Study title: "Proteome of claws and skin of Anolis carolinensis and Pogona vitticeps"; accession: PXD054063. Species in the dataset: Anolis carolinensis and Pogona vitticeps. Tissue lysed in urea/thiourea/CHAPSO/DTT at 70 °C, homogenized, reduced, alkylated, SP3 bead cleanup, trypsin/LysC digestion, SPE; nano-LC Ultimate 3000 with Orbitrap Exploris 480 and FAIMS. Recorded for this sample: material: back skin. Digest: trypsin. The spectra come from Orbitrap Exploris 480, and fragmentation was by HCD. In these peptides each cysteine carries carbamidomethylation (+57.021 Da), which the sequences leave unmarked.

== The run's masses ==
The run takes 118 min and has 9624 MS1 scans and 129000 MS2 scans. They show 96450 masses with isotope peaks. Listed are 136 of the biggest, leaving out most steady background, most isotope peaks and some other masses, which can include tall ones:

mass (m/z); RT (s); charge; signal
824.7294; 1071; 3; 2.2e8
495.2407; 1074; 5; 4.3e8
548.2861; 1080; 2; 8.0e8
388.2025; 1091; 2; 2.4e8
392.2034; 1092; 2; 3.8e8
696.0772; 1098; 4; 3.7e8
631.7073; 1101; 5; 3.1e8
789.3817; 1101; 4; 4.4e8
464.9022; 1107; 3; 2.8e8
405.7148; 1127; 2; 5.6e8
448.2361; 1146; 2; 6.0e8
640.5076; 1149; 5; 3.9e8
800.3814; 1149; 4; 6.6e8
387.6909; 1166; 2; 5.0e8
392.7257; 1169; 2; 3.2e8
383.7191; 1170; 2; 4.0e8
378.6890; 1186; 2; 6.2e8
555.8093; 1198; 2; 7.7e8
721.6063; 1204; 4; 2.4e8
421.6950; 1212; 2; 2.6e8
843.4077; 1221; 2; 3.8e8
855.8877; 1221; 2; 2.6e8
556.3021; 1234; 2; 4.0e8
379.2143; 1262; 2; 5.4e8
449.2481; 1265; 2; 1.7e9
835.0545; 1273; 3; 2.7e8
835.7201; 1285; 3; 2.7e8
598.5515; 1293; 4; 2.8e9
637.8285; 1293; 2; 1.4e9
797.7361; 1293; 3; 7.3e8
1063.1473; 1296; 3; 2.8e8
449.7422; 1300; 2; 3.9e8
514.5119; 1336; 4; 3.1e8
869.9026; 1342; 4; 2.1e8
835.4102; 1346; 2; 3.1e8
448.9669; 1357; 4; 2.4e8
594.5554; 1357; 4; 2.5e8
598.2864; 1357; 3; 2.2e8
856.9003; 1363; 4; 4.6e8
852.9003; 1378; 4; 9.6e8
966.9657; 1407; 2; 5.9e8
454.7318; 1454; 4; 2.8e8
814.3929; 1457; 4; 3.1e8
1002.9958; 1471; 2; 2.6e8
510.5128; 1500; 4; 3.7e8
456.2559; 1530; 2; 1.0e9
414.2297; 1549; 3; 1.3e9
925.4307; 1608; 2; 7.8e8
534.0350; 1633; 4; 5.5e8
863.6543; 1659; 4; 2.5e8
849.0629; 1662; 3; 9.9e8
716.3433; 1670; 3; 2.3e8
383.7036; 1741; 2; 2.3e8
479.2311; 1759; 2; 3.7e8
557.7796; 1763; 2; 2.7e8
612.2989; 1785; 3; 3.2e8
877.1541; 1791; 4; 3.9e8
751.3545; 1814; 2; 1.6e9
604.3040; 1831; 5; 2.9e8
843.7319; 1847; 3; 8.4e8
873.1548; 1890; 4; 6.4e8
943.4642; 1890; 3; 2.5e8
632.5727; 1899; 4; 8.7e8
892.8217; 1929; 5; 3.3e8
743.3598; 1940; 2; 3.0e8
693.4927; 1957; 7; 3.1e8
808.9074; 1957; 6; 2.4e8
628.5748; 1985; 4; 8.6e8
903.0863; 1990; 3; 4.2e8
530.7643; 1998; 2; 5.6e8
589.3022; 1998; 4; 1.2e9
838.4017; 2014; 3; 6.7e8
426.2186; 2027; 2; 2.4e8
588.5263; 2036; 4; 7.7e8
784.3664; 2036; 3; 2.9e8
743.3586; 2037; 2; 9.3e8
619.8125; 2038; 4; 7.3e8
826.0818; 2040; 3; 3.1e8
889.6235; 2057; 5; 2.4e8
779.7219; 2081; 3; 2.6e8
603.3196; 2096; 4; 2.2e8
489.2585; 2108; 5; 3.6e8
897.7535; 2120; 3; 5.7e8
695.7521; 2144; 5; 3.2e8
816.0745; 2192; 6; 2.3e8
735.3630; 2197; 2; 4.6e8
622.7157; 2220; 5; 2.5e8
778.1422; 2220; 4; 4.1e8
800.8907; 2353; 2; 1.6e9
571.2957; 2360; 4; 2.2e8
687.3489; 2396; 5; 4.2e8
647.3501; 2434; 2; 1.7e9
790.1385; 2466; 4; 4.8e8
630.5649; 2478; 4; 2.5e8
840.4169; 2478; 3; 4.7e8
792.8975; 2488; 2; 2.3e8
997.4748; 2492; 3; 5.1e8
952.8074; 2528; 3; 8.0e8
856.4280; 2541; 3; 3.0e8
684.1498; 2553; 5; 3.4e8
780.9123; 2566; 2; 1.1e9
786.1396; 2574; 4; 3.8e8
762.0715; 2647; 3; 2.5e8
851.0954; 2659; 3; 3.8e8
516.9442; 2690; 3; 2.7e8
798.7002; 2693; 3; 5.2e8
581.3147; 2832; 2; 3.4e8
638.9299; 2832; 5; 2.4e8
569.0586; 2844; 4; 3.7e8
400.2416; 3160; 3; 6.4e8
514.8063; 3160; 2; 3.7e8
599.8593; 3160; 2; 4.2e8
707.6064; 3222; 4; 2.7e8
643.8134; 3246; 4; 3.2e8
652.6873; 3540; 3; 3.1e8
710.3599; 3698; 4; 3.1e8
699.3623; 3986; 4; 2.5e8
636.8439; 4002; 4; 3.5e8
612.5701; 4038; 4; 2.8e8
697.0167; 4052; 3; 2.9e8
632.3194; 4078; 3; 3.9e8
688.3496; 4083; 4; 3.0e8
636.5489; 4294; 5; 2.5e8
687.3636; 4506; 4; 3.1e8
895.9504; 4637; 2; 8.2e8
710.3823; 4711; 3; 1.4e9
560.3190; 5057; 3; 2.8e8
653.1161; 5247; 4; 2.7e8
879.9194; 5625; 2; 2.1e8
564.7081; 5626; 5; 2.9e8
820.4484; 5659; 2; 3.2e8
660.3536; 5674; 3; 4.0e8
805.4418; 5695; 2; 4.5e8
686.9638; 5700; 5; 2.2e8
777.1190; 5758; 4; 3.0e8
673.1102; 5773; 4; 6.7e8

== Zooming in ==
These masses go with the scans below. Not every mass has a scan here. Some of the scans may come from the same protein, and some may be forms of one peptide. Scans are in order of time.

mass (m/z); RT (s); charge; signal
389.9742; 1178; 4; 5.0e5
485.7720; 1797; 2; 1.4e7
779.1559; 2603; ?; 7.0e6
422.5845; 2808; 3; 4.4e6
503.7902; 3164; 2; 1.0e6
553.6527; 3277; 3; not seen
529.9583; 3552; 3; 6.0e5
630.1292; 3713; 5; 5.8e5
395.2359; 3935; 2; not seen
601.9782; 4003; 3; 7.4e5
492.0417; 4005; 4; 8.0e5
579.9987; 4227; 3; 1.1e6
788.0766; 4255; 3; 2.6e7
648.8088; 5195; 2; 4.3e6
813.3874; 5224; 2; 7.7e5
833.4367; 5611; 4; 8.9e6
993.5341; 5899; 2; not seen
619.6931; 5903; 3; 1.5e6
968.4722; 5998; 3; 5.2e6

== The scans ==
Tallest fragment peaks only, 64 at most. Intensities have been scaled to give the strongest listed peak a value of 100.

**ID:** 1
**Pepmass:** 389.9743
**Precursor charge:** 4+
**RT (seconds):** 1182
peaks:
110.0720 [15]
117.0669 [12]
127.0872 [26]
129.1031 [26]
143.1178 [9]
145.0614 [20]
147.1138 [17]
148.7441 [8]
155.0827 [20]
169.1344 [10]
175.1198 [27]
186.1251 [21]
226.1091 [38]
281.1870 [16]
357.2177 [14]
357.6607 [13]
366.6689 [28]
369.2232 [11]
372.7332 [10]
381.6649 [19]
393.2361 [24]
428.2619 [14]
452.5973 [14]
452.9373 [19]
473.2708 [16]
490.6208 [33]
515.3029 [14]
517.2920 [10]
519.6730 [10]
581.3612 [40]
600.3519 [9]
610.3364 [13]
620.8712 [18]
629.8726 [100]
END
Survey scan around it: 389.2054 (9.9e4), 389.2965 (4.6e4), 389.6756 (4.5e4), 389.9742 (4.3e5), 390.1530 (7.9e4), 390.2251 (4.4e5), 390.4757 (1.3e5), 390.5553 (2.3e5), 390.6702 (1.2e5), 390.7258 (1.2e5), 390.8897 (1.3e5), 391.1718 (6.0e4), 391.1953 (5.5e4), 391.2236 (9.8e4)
Assignment: SGGPPPKRPAPSGPVR
Match confidence: near certain
Interpreted peaks:
175.1198 y1
186.1251 y3^2
428.2619 y4
515.3029 y5
629.8726 y12^2
452.5973 y13^3
490.6208 y15^3
145.0614 b2
473.2708 b10^2
620.8712 y12-H2O^2
117.0669 a2
127.0872 int. GP-CO
155.0827 int. GP

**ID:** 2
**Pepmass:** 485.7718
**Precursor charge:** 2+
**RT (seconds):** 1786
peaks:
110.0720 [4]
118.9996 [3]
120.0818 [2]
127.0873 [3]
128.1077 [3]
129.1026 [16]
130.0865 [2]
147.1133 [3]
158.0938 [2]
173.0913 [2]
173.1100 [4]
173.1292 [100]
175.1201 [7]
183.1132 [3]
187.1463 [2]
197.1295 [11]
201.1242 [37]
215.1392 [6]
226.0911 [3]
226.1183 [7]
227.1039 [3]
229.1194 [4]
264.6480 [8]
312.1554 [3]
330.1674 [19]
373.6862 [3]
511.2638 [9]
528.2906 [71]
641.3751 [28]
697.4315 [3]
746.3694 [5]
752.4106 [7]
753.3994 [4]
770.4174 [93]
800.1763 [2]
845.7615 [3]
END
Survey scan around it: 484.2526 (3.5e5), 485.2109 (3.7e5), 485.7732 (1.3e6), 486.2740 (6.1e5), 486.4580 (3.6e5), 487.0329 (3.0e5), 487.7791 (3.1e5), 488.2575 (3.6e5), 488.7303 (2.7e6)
Assignment: TVELPQQR
Match confidence: likely
Interpreted peaks:
175.1201 y1
528.2906 y4
264.6480 y4^2
641.3751 y5
770.4174 y6
201.1242 b2
330.1674 b3
158.0938 y1-NH3
511.2638 y4-NH3
752.4106 y6-H2O
183.1132 b2-H2O
312.1554 b3-H2O
173.1292 a2
226.1183 int. PQ
229.1194 int. VE

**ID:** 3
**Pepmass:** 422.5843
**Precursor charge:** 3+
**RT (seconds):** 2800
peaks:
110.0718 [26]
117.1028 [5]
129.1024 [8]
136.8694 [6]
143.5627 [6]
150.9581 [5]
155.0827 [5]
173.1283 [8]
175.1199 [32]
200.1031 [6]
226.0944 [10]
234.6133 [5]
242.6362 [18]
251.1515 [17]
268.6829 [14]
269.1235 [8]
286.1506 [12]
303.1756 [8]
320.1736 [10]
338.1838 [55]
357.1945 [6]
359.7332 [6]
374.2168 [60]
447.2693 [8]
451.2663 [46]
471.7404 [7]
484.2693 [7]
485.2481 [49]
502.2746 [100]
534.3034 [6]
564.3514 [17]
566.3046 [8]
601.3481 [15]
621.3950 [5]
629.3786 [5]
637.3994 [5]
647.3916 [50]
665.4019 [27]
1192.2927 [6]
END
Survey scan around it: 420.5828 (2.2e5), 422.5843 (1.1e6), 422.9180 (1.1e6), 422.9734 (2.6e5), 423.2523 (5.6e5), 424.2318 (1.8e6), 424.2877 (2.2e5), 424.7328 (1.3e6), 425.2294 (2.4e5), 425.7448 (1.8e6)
Assignment: SLHLITVQAQR
Match confidence: near certain
Interpreted peaks:
175.1199 y1
303.1756 y2
374.2168 y3
502.2746 y4
601.3481 y5
338.1838 b3
451.2663 b4
564.3514 b5
665.4019 b6
286.1506 y2-NH3
357.1945 y3-NH3
485.2481 y4-NH3
320.1736 b3-H2O
647.3916 b6-H2O
173.1283 a2
200.1031 int. QA
251.1515 int. LH
110.0718 immonium H

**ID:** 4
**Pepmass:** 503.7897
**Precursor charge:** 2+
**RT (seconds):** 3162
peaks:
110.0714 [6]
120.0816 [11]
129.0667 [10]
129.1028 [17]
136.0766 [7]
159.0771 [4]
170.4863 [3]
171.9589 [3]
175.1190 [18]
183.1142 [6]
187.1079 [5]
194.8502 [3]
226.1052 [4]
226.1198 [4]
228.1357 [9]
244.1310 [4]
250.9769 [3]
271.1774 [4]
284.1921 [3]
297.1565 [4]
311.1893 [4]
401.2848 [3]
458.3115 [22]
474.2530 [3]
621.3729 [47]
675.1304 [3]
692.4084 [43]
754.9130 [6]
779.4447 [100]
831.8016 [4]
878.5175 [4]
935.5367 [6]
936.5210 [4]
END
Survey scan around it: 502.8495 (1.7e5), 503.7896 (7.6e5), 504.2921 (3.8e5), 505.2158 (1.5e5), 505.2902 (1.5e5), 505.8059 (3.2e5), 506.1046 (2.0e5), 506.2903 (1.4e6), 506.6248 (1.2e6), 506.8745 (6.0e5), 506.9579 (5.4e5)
Assignment: AGVSAYGIIR
Match confidence: near certain
Interpreted peaks:
175.1190 y1
401.2848 y3
458.3115 y4
621.3729 y5
311.1893 y5^2
692.4084 y6
779.4447 y7
878.5175 y8
935.5367 y9
129.0667 b2
228.1357 b3
271.1774 y2-NH3
297.1565 b4-H2O
159.0771 int. SA
187.1079 int. VS
226.1198 int. GVS-H2O
244.1310 int. GVS
136.0766 immonium Y

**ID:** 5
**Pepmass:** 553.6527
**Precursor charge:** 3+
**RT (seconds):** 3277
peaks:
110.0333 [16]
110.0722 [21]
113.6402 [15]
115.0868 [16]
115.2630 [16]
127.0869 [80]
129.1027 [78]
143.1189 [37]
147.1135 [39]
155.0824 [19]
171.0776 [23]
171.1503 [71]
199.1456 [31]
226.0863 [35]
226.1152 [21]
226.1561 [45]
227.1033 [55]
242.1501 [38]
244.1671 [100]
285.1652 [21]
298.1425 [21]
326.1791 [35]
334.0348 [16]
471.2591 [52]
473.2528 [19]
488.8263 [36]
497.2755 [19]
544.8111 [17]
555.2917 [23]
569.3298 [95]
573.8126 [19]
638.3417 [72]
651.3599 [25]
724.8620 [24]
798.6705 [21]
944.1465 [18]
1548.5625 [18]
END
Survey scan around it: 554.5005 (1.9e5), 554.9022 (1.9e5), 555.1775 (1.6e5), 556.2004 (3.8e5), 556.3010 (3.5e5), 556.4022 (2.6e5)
Assignment: unidentified

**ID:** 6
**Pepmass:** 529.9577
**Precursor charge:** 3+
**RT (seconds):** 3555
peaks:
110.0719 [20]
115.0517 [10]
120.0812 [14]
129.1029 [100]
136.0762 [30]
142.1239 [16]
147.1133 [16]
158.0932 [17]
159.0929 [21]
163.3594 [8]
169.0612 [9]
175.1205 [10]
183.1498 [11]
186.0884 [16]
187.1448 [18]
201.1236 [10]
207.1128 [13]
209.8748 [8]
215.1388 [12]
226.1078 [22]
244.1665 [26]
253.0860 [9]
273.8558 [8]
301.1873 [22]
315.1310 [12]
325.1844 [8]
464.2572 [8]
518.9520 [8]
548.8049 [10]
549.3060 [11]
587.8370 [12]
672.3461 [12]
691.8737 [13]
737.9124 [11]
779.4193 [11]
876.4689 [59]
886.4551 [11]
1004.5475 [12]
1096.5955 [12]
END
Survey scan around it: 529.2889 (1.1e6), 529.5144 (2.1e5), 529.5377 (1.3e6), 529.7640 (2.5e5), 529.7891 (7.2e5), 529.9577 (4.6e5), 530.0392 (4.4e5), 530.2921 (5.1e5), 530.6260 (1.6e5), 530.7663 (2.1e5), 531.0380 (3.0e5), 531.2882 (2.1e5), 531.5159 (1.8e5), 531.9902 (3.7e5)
Assignment: NAEVGLKPVWYSPK
Match confidence: near certain
Interpreted peaks:
147.1133 y1
244.1665 y2
779.4193 y6
876.4689 y7
587.8370 y10^2
186.0884 b2
315.1310 b3
129.1029 y1-H2O
169.0612 b2-NH3
158.0932 a2
136.0762 immonium Y
159.0929 immonium W

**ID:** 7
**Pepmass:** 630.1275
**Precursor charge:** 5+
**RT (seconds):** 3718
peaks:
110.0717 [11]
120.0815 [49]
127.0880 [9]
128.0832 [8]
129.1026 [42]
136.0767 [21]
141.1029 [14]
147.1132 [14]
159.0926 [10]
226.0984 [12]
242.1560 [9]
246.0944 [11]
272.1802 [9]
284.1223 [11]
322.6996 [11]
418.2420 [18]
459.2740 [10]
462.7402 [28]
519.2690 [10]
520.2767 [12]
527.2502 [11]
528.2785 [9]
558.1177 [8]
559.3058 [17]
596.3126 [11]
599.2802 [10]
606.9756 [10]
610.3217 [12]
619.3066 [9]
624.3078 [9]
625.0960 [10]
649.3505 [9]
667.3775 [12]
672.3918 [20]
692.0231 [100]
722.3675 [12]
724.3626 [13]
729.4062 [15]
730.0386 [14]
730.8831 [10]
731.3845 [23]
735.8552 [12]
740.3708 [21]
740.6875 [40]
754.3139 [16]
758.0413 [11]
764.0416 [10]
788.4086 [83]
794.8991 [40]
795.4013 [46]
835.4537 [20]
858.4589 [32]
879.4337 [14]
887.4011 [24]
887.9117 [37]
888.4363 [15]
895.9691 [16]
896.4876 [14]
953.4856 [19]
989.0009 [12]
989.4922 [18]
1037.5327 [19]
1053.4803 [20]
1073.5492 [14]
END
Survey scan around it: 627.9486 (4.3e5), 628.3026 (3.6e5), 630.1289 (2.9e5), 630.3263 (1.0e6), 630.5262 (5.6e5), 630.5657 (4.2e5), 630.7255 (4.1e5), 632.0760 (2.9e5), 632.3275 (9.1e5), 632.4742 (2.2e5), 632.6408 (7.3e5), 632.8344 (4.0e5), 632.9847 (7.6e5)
Assignment: TGRIMLGETNPADSKPGTIRGDFCIQVGR
Match confidence: very likely
Interpreted peaks:
459.2740 y4
879.4337 y7
788.4086 y14^2
895.9691 y16^2
953.4856 y17^2
989.0009 y18^2
1037.5327 y19^2
692.0231 y19^3
730.0386 y20^3
559.3058 b5
672.3918 b6
729.4062 b7
858.4589 b8
1073.5492 b10
730.8831 y13-H2O^2
528.2785 b10-H2O^2
120.0815 immonium F

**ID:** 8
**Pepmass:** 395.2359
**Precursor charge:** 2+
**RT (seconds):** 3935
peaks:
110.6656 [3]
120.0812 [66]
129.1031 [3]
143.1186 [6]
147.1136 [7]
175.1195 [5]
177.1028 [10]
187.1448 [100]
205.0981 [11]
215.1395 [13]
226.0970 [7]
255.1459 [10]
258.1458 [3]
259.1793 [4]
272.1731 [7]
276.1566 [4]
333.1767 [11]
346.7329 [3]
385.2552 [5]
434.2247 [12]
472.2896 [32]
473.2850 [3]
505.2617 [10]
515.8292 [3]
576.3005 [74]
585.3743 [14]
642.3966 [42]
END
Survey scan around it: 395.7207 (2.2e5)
Assignment: FGLSLPR
Match confidence: near certain
Interpreted peaks:
175.1195 y1
272.1731 y2
385.2552 y3
472.2896 y4
585.3743 y5
642.3966 y6
205.0981 b2
255.1459 y2-NH3
177.1028 a2
258.1458 int. GLS
120.0812 immonium F

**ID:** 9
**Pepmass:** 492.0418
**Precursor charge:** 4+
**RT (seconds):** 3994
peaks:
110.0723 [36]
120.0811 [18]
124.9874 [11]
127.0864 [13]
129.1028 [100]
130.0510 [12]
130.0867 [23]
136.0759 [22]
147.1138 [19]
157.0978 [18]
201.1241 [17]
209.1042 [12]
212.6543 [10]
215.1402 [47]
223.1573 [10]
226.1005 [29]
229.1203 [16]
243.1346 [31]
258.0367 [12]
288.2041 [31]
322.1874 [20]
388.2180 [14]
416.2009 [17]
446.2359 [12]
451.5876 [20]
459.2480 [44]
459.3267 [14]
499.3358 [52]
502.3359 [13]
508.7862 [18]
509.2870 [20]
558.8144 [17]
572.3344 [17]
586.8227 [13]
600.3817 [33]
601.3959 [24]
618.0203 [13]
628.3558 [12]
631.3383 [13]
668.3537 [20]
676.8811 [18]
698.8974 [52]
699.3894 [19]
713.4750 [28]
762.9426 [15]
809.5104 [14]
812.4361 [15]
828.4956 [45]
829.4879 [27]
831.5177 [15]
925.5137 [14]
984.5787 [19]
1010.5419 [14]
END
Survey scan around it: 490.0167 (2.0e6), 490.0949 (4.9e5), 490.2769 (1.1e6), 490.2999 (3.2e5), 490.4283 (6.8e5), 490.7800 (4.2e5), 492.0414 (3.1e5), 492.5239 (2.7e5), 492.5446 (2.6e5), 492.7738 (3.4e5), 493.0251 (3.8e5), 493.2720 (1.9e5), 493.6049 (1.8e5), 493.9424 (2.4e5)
Assignment: IEVVKPSDLGVDLTPRVK
Match confidence: near certain
Interpreted peaks:
147.1138 y1
499.3358 y4
600.3817 y5
713.4750 y6
828.4956 y7
984.5787 y9
698.8974 y13^2
762.9426 y14^2
618.0203 y17^3
243.1346 b2
129.1028 y1-H2O
130.0867 y1-NH3
215.1402 a2

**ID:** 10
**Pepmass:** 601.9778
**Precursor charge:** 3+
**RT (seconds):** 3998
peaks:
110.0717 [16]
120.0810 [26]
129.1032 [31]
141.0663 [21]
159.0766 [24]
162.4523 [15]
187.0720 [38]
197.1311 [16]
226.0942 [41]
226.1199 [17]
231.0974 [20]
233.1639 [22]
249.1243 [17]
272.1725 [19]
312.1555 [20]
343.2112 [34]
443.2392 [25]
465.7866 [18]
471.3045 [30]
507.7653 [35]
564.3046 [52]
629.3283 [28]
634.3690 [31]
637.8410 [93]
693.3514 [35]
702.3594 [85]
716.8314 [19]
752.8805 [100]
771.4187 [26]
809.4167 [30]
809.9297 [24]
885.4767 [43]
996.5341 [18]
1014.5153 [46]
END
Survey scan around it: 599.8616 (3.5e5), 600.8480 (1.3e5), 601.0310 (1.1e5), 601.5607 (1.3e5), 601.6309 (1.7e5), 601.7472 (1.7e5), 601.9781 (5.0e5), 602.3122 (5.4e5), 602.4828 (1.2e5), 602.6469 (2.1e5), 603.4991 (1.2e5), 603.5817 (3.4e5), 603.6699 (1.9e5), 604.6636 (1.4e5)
Assignment: ADLTEFIENHYKAPR
Match confidence: near certain
Interpreted peaks:
272.1725 y2
343.2112 y3
471.3045 y4
634.3690 y5
771.4187 y6
885.4767 y7
443.2392 y7^2
1014.5153 y8
507.7653 y8^2
564.3046 y9^2
637.8410 y10^2
702.3594 y11^2
752.8805 y12^2
809.4167 y13^2
187.0720 b2
629.3283 y10-NH3^2
693.3514 y11-H2O^2
159.0766 a2
231.0974 int. TE
110.0717 immonium H
120.0810 immonium F

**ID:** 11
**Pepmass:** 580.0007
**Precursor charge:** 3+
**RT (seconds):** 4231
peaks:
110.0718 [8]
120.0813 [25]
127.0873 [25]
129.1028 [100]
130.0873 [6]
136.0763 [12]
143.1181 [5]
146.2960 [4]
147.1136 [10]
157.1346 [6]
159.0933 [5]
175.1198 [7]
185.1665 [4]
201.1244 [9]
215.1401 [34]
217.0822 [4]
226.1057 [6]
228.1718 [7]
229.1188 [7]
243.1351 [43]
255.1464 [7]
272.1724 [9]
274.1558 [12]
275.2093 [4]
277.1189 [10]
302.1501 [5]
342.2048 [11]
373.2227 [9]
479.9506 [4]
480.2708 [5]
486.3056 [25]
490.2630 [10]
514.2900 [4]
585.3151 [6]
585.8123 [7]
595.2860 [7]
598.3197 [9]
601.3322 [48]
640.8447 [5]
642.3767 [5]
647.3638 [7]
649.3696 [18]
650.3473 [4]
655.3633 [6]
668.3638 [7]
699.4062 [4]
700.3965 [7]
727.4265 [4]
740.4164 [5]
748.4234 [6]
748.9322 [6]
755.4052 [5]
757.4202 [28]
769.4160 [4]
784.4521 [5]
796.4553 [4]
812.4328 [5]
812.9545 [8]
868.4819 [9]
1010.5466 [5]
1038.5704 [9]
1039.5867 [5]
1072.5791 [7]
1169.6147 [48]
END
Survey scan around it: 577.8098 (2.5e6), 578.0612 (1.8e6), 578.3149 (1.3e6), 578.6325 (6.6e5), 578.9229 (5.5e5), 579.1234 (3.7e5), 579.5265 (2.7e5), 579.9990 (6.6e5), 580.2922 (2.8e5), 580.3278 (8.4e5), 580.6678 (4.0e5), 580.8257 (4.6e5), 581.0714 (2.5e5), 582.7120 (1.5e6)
Relative to scan 9, this peptide measures about 227.16 Da lighter. Shared peaks include that scan's b2. Shifted by that mass: scan 9's y4 to 272.1724 (y2 here), y5 to 373.2227 (y3 here), y6 to 486.3056 (y4 here), y7 to 601.3322 (y5 here), y9 to 757.4202 (y7 here).
Assignment: IEVVKPSDLGVDLTPR
Match confidence: near certain
Interpreted peaks:
175.1198 y1
272.1724 y2
373.2227 y3
486.3056 y4
601.3322 y5
700.3965 y6
757.4202 y7
1072.5791 y10
1169.6147 y11
585.3151 y11^2
649.3696 y12^2
748.4234 y14^2
812.9545 y15^2
243.1351 b2
342.2048 b3
868.4819 b8
255.1464 y2-NH3
640.8447 y12-NH3^2
215.1401 a2
201.1244 int. EV-CO
228.1718 int. VK
229.1188 int. EV
585.8123 y11^2 M+1

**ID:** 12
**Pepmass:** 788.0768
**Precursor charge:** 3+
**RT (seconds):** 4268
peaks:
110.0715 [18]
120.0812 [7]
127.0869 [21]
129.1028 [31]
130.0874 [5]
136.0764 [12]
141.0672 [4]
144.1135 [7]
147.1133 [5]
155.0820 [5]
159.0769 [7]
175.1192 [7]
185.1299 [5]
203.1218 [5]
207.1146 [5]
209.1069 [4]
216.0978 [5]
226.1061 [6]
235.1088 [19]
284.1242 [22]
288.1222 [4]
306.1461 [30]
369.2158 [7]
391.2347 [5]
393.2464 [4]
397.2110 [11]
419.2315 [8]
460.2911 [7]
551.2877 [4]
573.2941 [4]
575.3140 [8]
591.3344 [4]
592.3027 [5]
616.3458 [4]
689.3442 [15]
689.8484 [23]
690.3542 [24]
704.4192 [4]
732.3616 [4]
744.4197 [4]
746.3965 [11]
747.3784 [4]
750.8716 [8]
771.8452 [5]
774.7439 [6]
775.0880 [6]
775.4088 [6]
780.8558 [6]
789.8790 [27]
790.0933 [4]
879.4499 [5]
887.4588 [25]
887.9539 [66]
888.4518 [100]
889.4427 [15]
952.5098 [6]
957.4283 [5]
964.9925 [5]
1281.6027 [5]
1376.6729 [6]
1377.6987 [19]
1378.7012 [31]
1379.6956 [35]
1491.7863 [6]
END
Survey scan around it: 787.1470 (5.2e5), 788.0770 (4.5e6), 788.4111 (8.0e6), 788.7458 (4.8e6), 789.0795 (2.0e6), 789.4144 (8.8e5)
Assignment: no reliable match

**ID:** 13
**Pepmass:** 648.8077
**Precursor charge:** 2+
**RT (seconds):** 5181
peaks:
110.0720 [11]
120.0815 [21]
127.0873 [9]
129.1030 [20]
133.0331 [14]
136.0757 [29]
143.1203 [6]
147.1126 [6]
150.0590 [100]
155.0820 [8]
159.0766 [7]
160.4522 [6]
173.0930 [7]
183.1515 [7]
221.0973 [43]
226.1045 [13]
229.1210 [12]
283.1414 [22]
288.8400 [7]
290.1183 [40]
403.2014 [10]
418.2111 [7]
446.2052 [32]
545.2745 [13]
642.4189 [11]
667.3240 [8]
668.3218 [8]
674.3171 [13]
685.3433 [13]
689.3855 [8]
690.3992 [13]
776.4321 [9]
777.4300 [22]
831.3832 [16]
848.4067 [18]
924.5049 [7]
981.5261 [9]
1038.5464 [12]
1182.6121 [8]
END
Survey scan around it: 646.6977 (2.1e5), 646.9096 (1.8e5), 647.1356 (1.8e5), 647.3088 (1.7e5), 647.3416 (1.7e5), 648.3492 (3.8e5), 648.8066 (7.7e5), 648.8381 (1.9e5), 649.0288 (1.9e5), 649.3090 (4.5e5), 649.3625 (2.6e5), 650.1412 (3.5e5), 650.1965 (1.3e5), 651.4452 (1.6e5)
Assignment: TGMLPANYVEAM
Match confidence: near certain
Interpreted peaks:
150.0590 y1
221.0973 y2
159.0766 b2
290.1183 b3
403.2014 b4
685.3433 b7
848.4067 b8
667.3240 b7-H2O
831.3832 b8-NH3
229.1210 int. VE
283.1414 int. PAN
446.2052 int. PANY
545.2745 int. PANYV
674.3171 int. PANYVE
136.0757 immonium Y

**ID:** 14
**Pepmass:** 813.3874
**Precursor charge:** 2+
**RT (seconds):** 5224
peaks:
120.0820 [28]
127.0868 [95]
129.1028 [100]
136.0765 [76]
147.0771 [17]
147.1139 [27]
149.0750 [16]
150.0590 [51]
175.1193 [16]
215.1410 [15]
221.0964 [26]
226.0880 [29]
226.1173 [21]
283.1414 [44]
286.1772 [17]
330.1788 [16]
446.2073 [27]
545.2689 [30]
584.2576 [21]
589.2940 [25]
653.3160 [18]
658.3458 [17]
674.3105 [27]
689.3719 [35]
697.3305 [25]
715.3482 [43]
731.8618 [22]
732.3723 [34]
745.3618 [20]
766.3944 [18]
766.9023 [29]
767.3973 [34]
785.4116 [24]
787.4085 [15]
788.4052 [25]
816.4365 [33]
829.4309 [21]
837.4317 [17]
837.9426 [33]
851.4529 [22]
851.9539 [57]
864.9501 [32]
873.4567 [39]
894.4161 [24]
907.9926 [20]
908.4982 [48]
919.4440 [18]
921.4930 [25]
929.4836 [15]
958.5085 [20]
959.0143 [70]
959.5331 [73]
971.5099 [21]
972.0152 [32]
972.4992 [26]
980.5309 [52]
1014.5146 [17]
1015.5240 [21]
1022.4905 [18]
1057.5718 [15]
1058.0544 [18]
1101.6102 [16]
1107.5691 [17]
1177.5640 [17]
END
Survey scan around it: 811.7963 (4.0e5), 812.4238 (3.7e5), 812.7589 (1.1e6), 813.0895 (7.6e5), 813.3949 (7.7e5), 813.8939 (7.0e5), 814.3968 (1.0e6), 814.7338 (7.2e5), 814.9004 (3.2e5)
Assignment: (carb)-TGKTGMLPANYVEAM
Match confidence: toss-up
Also possible: TGK(carb)TGMLPANYVEAM - toss-up
Interpreted peaks (top candidate):
150.0590 y1
221.0964 y2
894.4161 y8
330.1788 b3
732.3723 b7
829.4309 b8
1014.5146 b10
1177.5640 b11
589.2940 b11^2
715.3482 b7-NH3
136.0765 immonium Y
1015.5240 b10 M+1

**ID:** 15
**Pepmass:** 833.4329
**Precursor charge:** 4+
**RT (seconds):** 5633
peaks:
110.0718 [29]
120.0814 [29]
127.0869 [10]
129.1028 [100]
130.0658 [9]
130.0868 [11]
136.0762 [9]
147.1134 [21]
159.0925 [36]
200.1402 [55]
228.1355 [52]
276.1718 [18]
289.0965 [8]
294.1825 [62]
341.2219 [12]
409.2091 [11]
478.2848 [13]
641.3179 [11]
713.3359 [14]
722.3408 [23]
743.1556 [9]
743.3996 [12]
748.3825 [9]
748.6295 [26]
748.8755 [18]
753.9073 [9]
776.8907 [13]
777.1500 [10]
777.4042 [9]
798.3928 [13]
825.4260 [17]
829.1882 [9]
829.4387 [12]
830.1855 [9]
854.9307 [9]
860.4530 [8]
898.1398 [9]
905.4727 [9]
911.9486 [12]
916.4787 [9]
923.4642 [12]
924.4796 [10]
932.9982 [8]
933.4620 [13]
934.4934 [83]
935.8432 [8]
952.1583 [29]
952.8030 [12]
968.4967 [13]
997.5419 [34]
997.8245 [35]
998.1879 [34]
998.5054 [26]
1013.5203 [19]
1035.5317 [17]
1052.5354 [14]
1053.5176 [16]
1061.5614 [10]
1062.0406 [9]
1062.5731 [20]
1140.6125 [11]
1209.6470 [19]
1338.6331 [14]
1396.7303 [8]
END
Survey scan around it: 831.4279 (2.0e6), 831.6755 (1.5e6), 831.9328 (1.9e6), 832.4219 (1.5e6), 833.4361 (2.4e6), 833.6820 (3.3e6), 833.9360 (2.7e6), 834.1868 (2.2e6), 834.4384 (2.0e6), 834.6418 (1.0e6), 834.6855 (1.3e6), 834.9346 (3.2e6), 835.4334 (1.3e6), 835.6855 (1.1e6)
Assignment: NIIHGSDSVESAQKEINLWFKPSELVDFK
Match confidence: near certain
Interpreted peaks:
147.1134 y1
294.1825 y2
409.2091 y3
934.4934 y8
1209.6470 y10
932.9982 y15^2
748.3825 y26^4
228.1355 b2
341.2219 b3
478.2848 b4
923.4642 b9
1338.6331 b13
798.3928 b15^2
854.9307 b16^2
911.9486 b17^2
968.4967 b18^2
129.1028 y1-H2O
130.0868 y1-NH3
276.1718 y2-H2O
916.4787 y8-H2O
924.4796 y15-NH3^2
1052.5354 b19-H2O^2
200.1402 a2
829.1882 precursor-NH3^4
641.3179 int. PSELVD
110.0718 immonium H
120.0814 immonium F
159.0925 immonium W
748.6295 y26^4 M+1
748.8755 y26^4 M+2
829.4387 precursor-NH3^4 M+1

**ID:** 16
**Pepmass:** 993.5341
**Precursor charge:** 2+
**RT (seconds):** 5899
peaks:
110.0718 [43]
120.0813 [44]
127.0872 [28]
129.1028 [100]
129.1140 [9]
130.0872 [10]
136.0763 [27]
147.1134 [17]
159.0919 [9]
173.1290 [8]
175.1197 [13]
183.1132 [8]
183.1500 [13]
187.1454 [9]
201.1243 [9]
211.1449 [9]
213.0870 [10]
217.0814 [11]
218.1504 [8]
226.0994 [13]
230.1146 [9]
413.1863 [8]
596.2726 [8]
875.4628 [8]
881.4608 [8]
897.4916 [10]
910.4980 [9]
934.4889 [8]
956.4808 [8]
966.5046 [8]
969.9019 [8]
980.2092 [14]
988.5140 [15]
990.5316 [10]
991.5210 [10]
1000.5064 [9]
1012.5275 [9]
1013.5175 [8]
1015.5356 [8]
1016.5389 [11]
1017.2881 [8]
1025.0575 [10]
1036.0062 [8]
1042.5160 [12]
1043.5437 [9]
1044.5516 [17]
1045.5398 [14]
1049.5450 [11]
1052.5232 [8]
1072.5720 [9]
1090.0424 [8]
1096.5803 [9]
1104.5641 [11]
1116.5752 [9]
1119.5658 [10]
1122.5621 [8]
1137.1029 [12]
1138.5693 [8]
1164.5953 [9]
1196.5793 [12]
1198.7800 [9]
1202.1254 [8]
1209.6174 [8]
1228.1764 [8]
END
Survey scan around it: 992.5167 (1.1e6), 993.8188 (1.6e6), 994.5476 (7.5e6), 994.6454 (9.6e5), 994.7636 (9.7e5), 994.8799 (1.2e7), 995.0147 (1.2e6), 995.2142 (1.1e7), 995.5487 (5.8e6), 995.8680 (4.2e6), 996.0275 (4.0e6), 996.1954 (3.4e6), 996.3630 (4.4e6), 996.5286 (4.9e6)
Assignment: no reliable match

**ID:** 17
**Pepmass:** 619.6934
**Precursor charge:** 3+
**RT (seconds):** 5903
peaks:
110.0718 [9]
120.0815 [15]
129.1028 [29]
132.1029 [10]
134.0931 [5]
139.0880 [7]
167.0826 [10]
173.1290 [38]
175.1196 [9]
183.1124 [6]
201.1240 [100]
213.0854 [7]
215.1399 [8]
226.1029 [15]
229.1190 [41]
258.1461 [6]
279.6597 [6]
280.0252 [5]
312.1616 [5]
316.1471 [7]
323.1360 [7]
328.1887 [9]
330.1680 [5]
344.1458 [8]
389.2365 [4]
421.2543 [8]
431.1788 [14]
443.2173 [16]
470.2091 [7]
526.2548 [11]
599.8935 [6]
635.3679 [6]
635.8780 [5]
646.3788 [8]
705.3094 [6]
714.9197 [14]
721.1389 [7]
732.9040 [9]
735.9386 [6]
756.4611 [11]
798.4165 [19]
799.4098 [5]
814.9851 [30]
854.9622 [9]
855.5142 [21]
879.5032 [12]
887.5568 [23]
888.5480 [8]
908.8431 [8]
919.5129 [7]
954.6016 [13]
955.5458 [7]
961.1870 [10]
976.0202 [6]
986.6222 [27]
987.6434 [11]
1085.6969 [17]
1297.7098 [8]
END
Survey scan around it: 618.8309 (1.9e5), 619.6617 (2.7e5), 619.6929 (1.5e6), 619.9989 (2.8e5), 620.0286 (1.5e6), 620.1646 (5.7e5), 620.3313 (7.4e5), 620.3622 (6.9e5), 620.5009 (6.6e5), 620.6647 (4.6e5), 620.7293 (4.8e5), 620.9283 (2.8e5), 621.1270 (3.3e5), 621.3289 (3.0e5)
Assignment: VETVDDLVVKLKESGLI
Match confidence: near certain
Interpreted peaks:
132.1029 y1
389.2365 y4
646.3788 y6
887.5568 y8
986.6222 y9
1085.6969 y10
599.8935 y11^2
714.9197 y13^2
814.9851 y15^2
879.5032 y16^2
229.1190 b2
330.1680 b3
312.1616 b3-H2O
526.2548 b5-H2O
854.9622 b16-NH3^2
201.1240 a2
258.1461 int. KE
328.1887 int. DLV
344.1458 int. DDL
431.1788 int. TVDD
443.2173 int. VDDL

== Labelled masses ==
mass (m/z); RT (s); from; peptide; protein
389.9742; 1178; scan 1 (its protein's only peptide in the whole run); SGGPPPKRPAPSGPVR; RBMX (rests on one peptide)
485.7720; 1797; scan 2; TVELPQQR (uncertain); NEB, if the peptide is right
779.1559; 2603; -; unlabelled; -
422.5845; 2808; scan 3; SLHLITVQAQR; NEB
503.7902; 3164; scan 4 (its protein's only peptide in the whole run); AGVSAYGIIR; Carboxymethylenebutenolidase homolog (A0A6J0TWR9) (rests on one peptide)
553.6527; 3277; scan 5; unlabelled; -
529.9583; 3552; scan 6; NAEVGLKPVWYSPK; EPRS1
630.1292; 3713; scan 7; TGRIMLGETNPADSKPGTIRGDFCIQVGR; Nucleoside diphosphate kinase (A0A6J0VCH7)
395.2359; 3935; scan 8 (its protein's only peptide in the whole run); FGLSLPR; SLC25A12 (rests on one peptide)
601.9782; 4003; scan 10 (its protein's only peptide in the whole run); ADLTEFIENHYKAPR; UQCRC1 (rests on one peptide)
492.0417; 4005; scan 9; IEVVKPSDLGVDLTPRVK; ETFB
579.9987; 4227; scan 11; IEVVKPSDLGVDLTPR; ETFB
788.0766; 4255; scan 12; unlabelled; -
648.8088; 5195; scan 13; TGMLPANYVEAM; NEB
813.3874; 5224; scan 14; (carb)-TGKTGMLPANYVEAM (site uncertain); NEB
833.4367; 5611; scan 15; NIIHGSDSVESAQKEINLWFKPSELVDFK; Nucleoside diphosphate kinase (A0A6J0VCH7)
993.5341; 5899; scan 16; unlabelled; -
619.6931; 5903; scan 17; VETVDDLVVKLKESGLI; ETFB
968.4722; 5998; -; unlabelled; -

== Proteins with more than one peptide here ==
- Scans 3, 13 and 14: 3 peptides of Nebulin isoform X1 (NEB, A0ABM5F1Q5). These scans cover residues 7133-7143 and 7268-7282 of its 7282 residues. Scan 2 may belong here too.
- Scans 7 and 15: 2 peptides of Nucleoside diphosphate kinase (LOC110090964, A0A6J0VCH7). These scans cover residues 87-144 of its 153 residues.
- Scans 9, 11 and 17: 3 peptides of Electron transfer flavoprotein subunit beta (ETFB, A0ABM5ET46). These scans cover residues 208-225 and 241-257 of its 257 residues.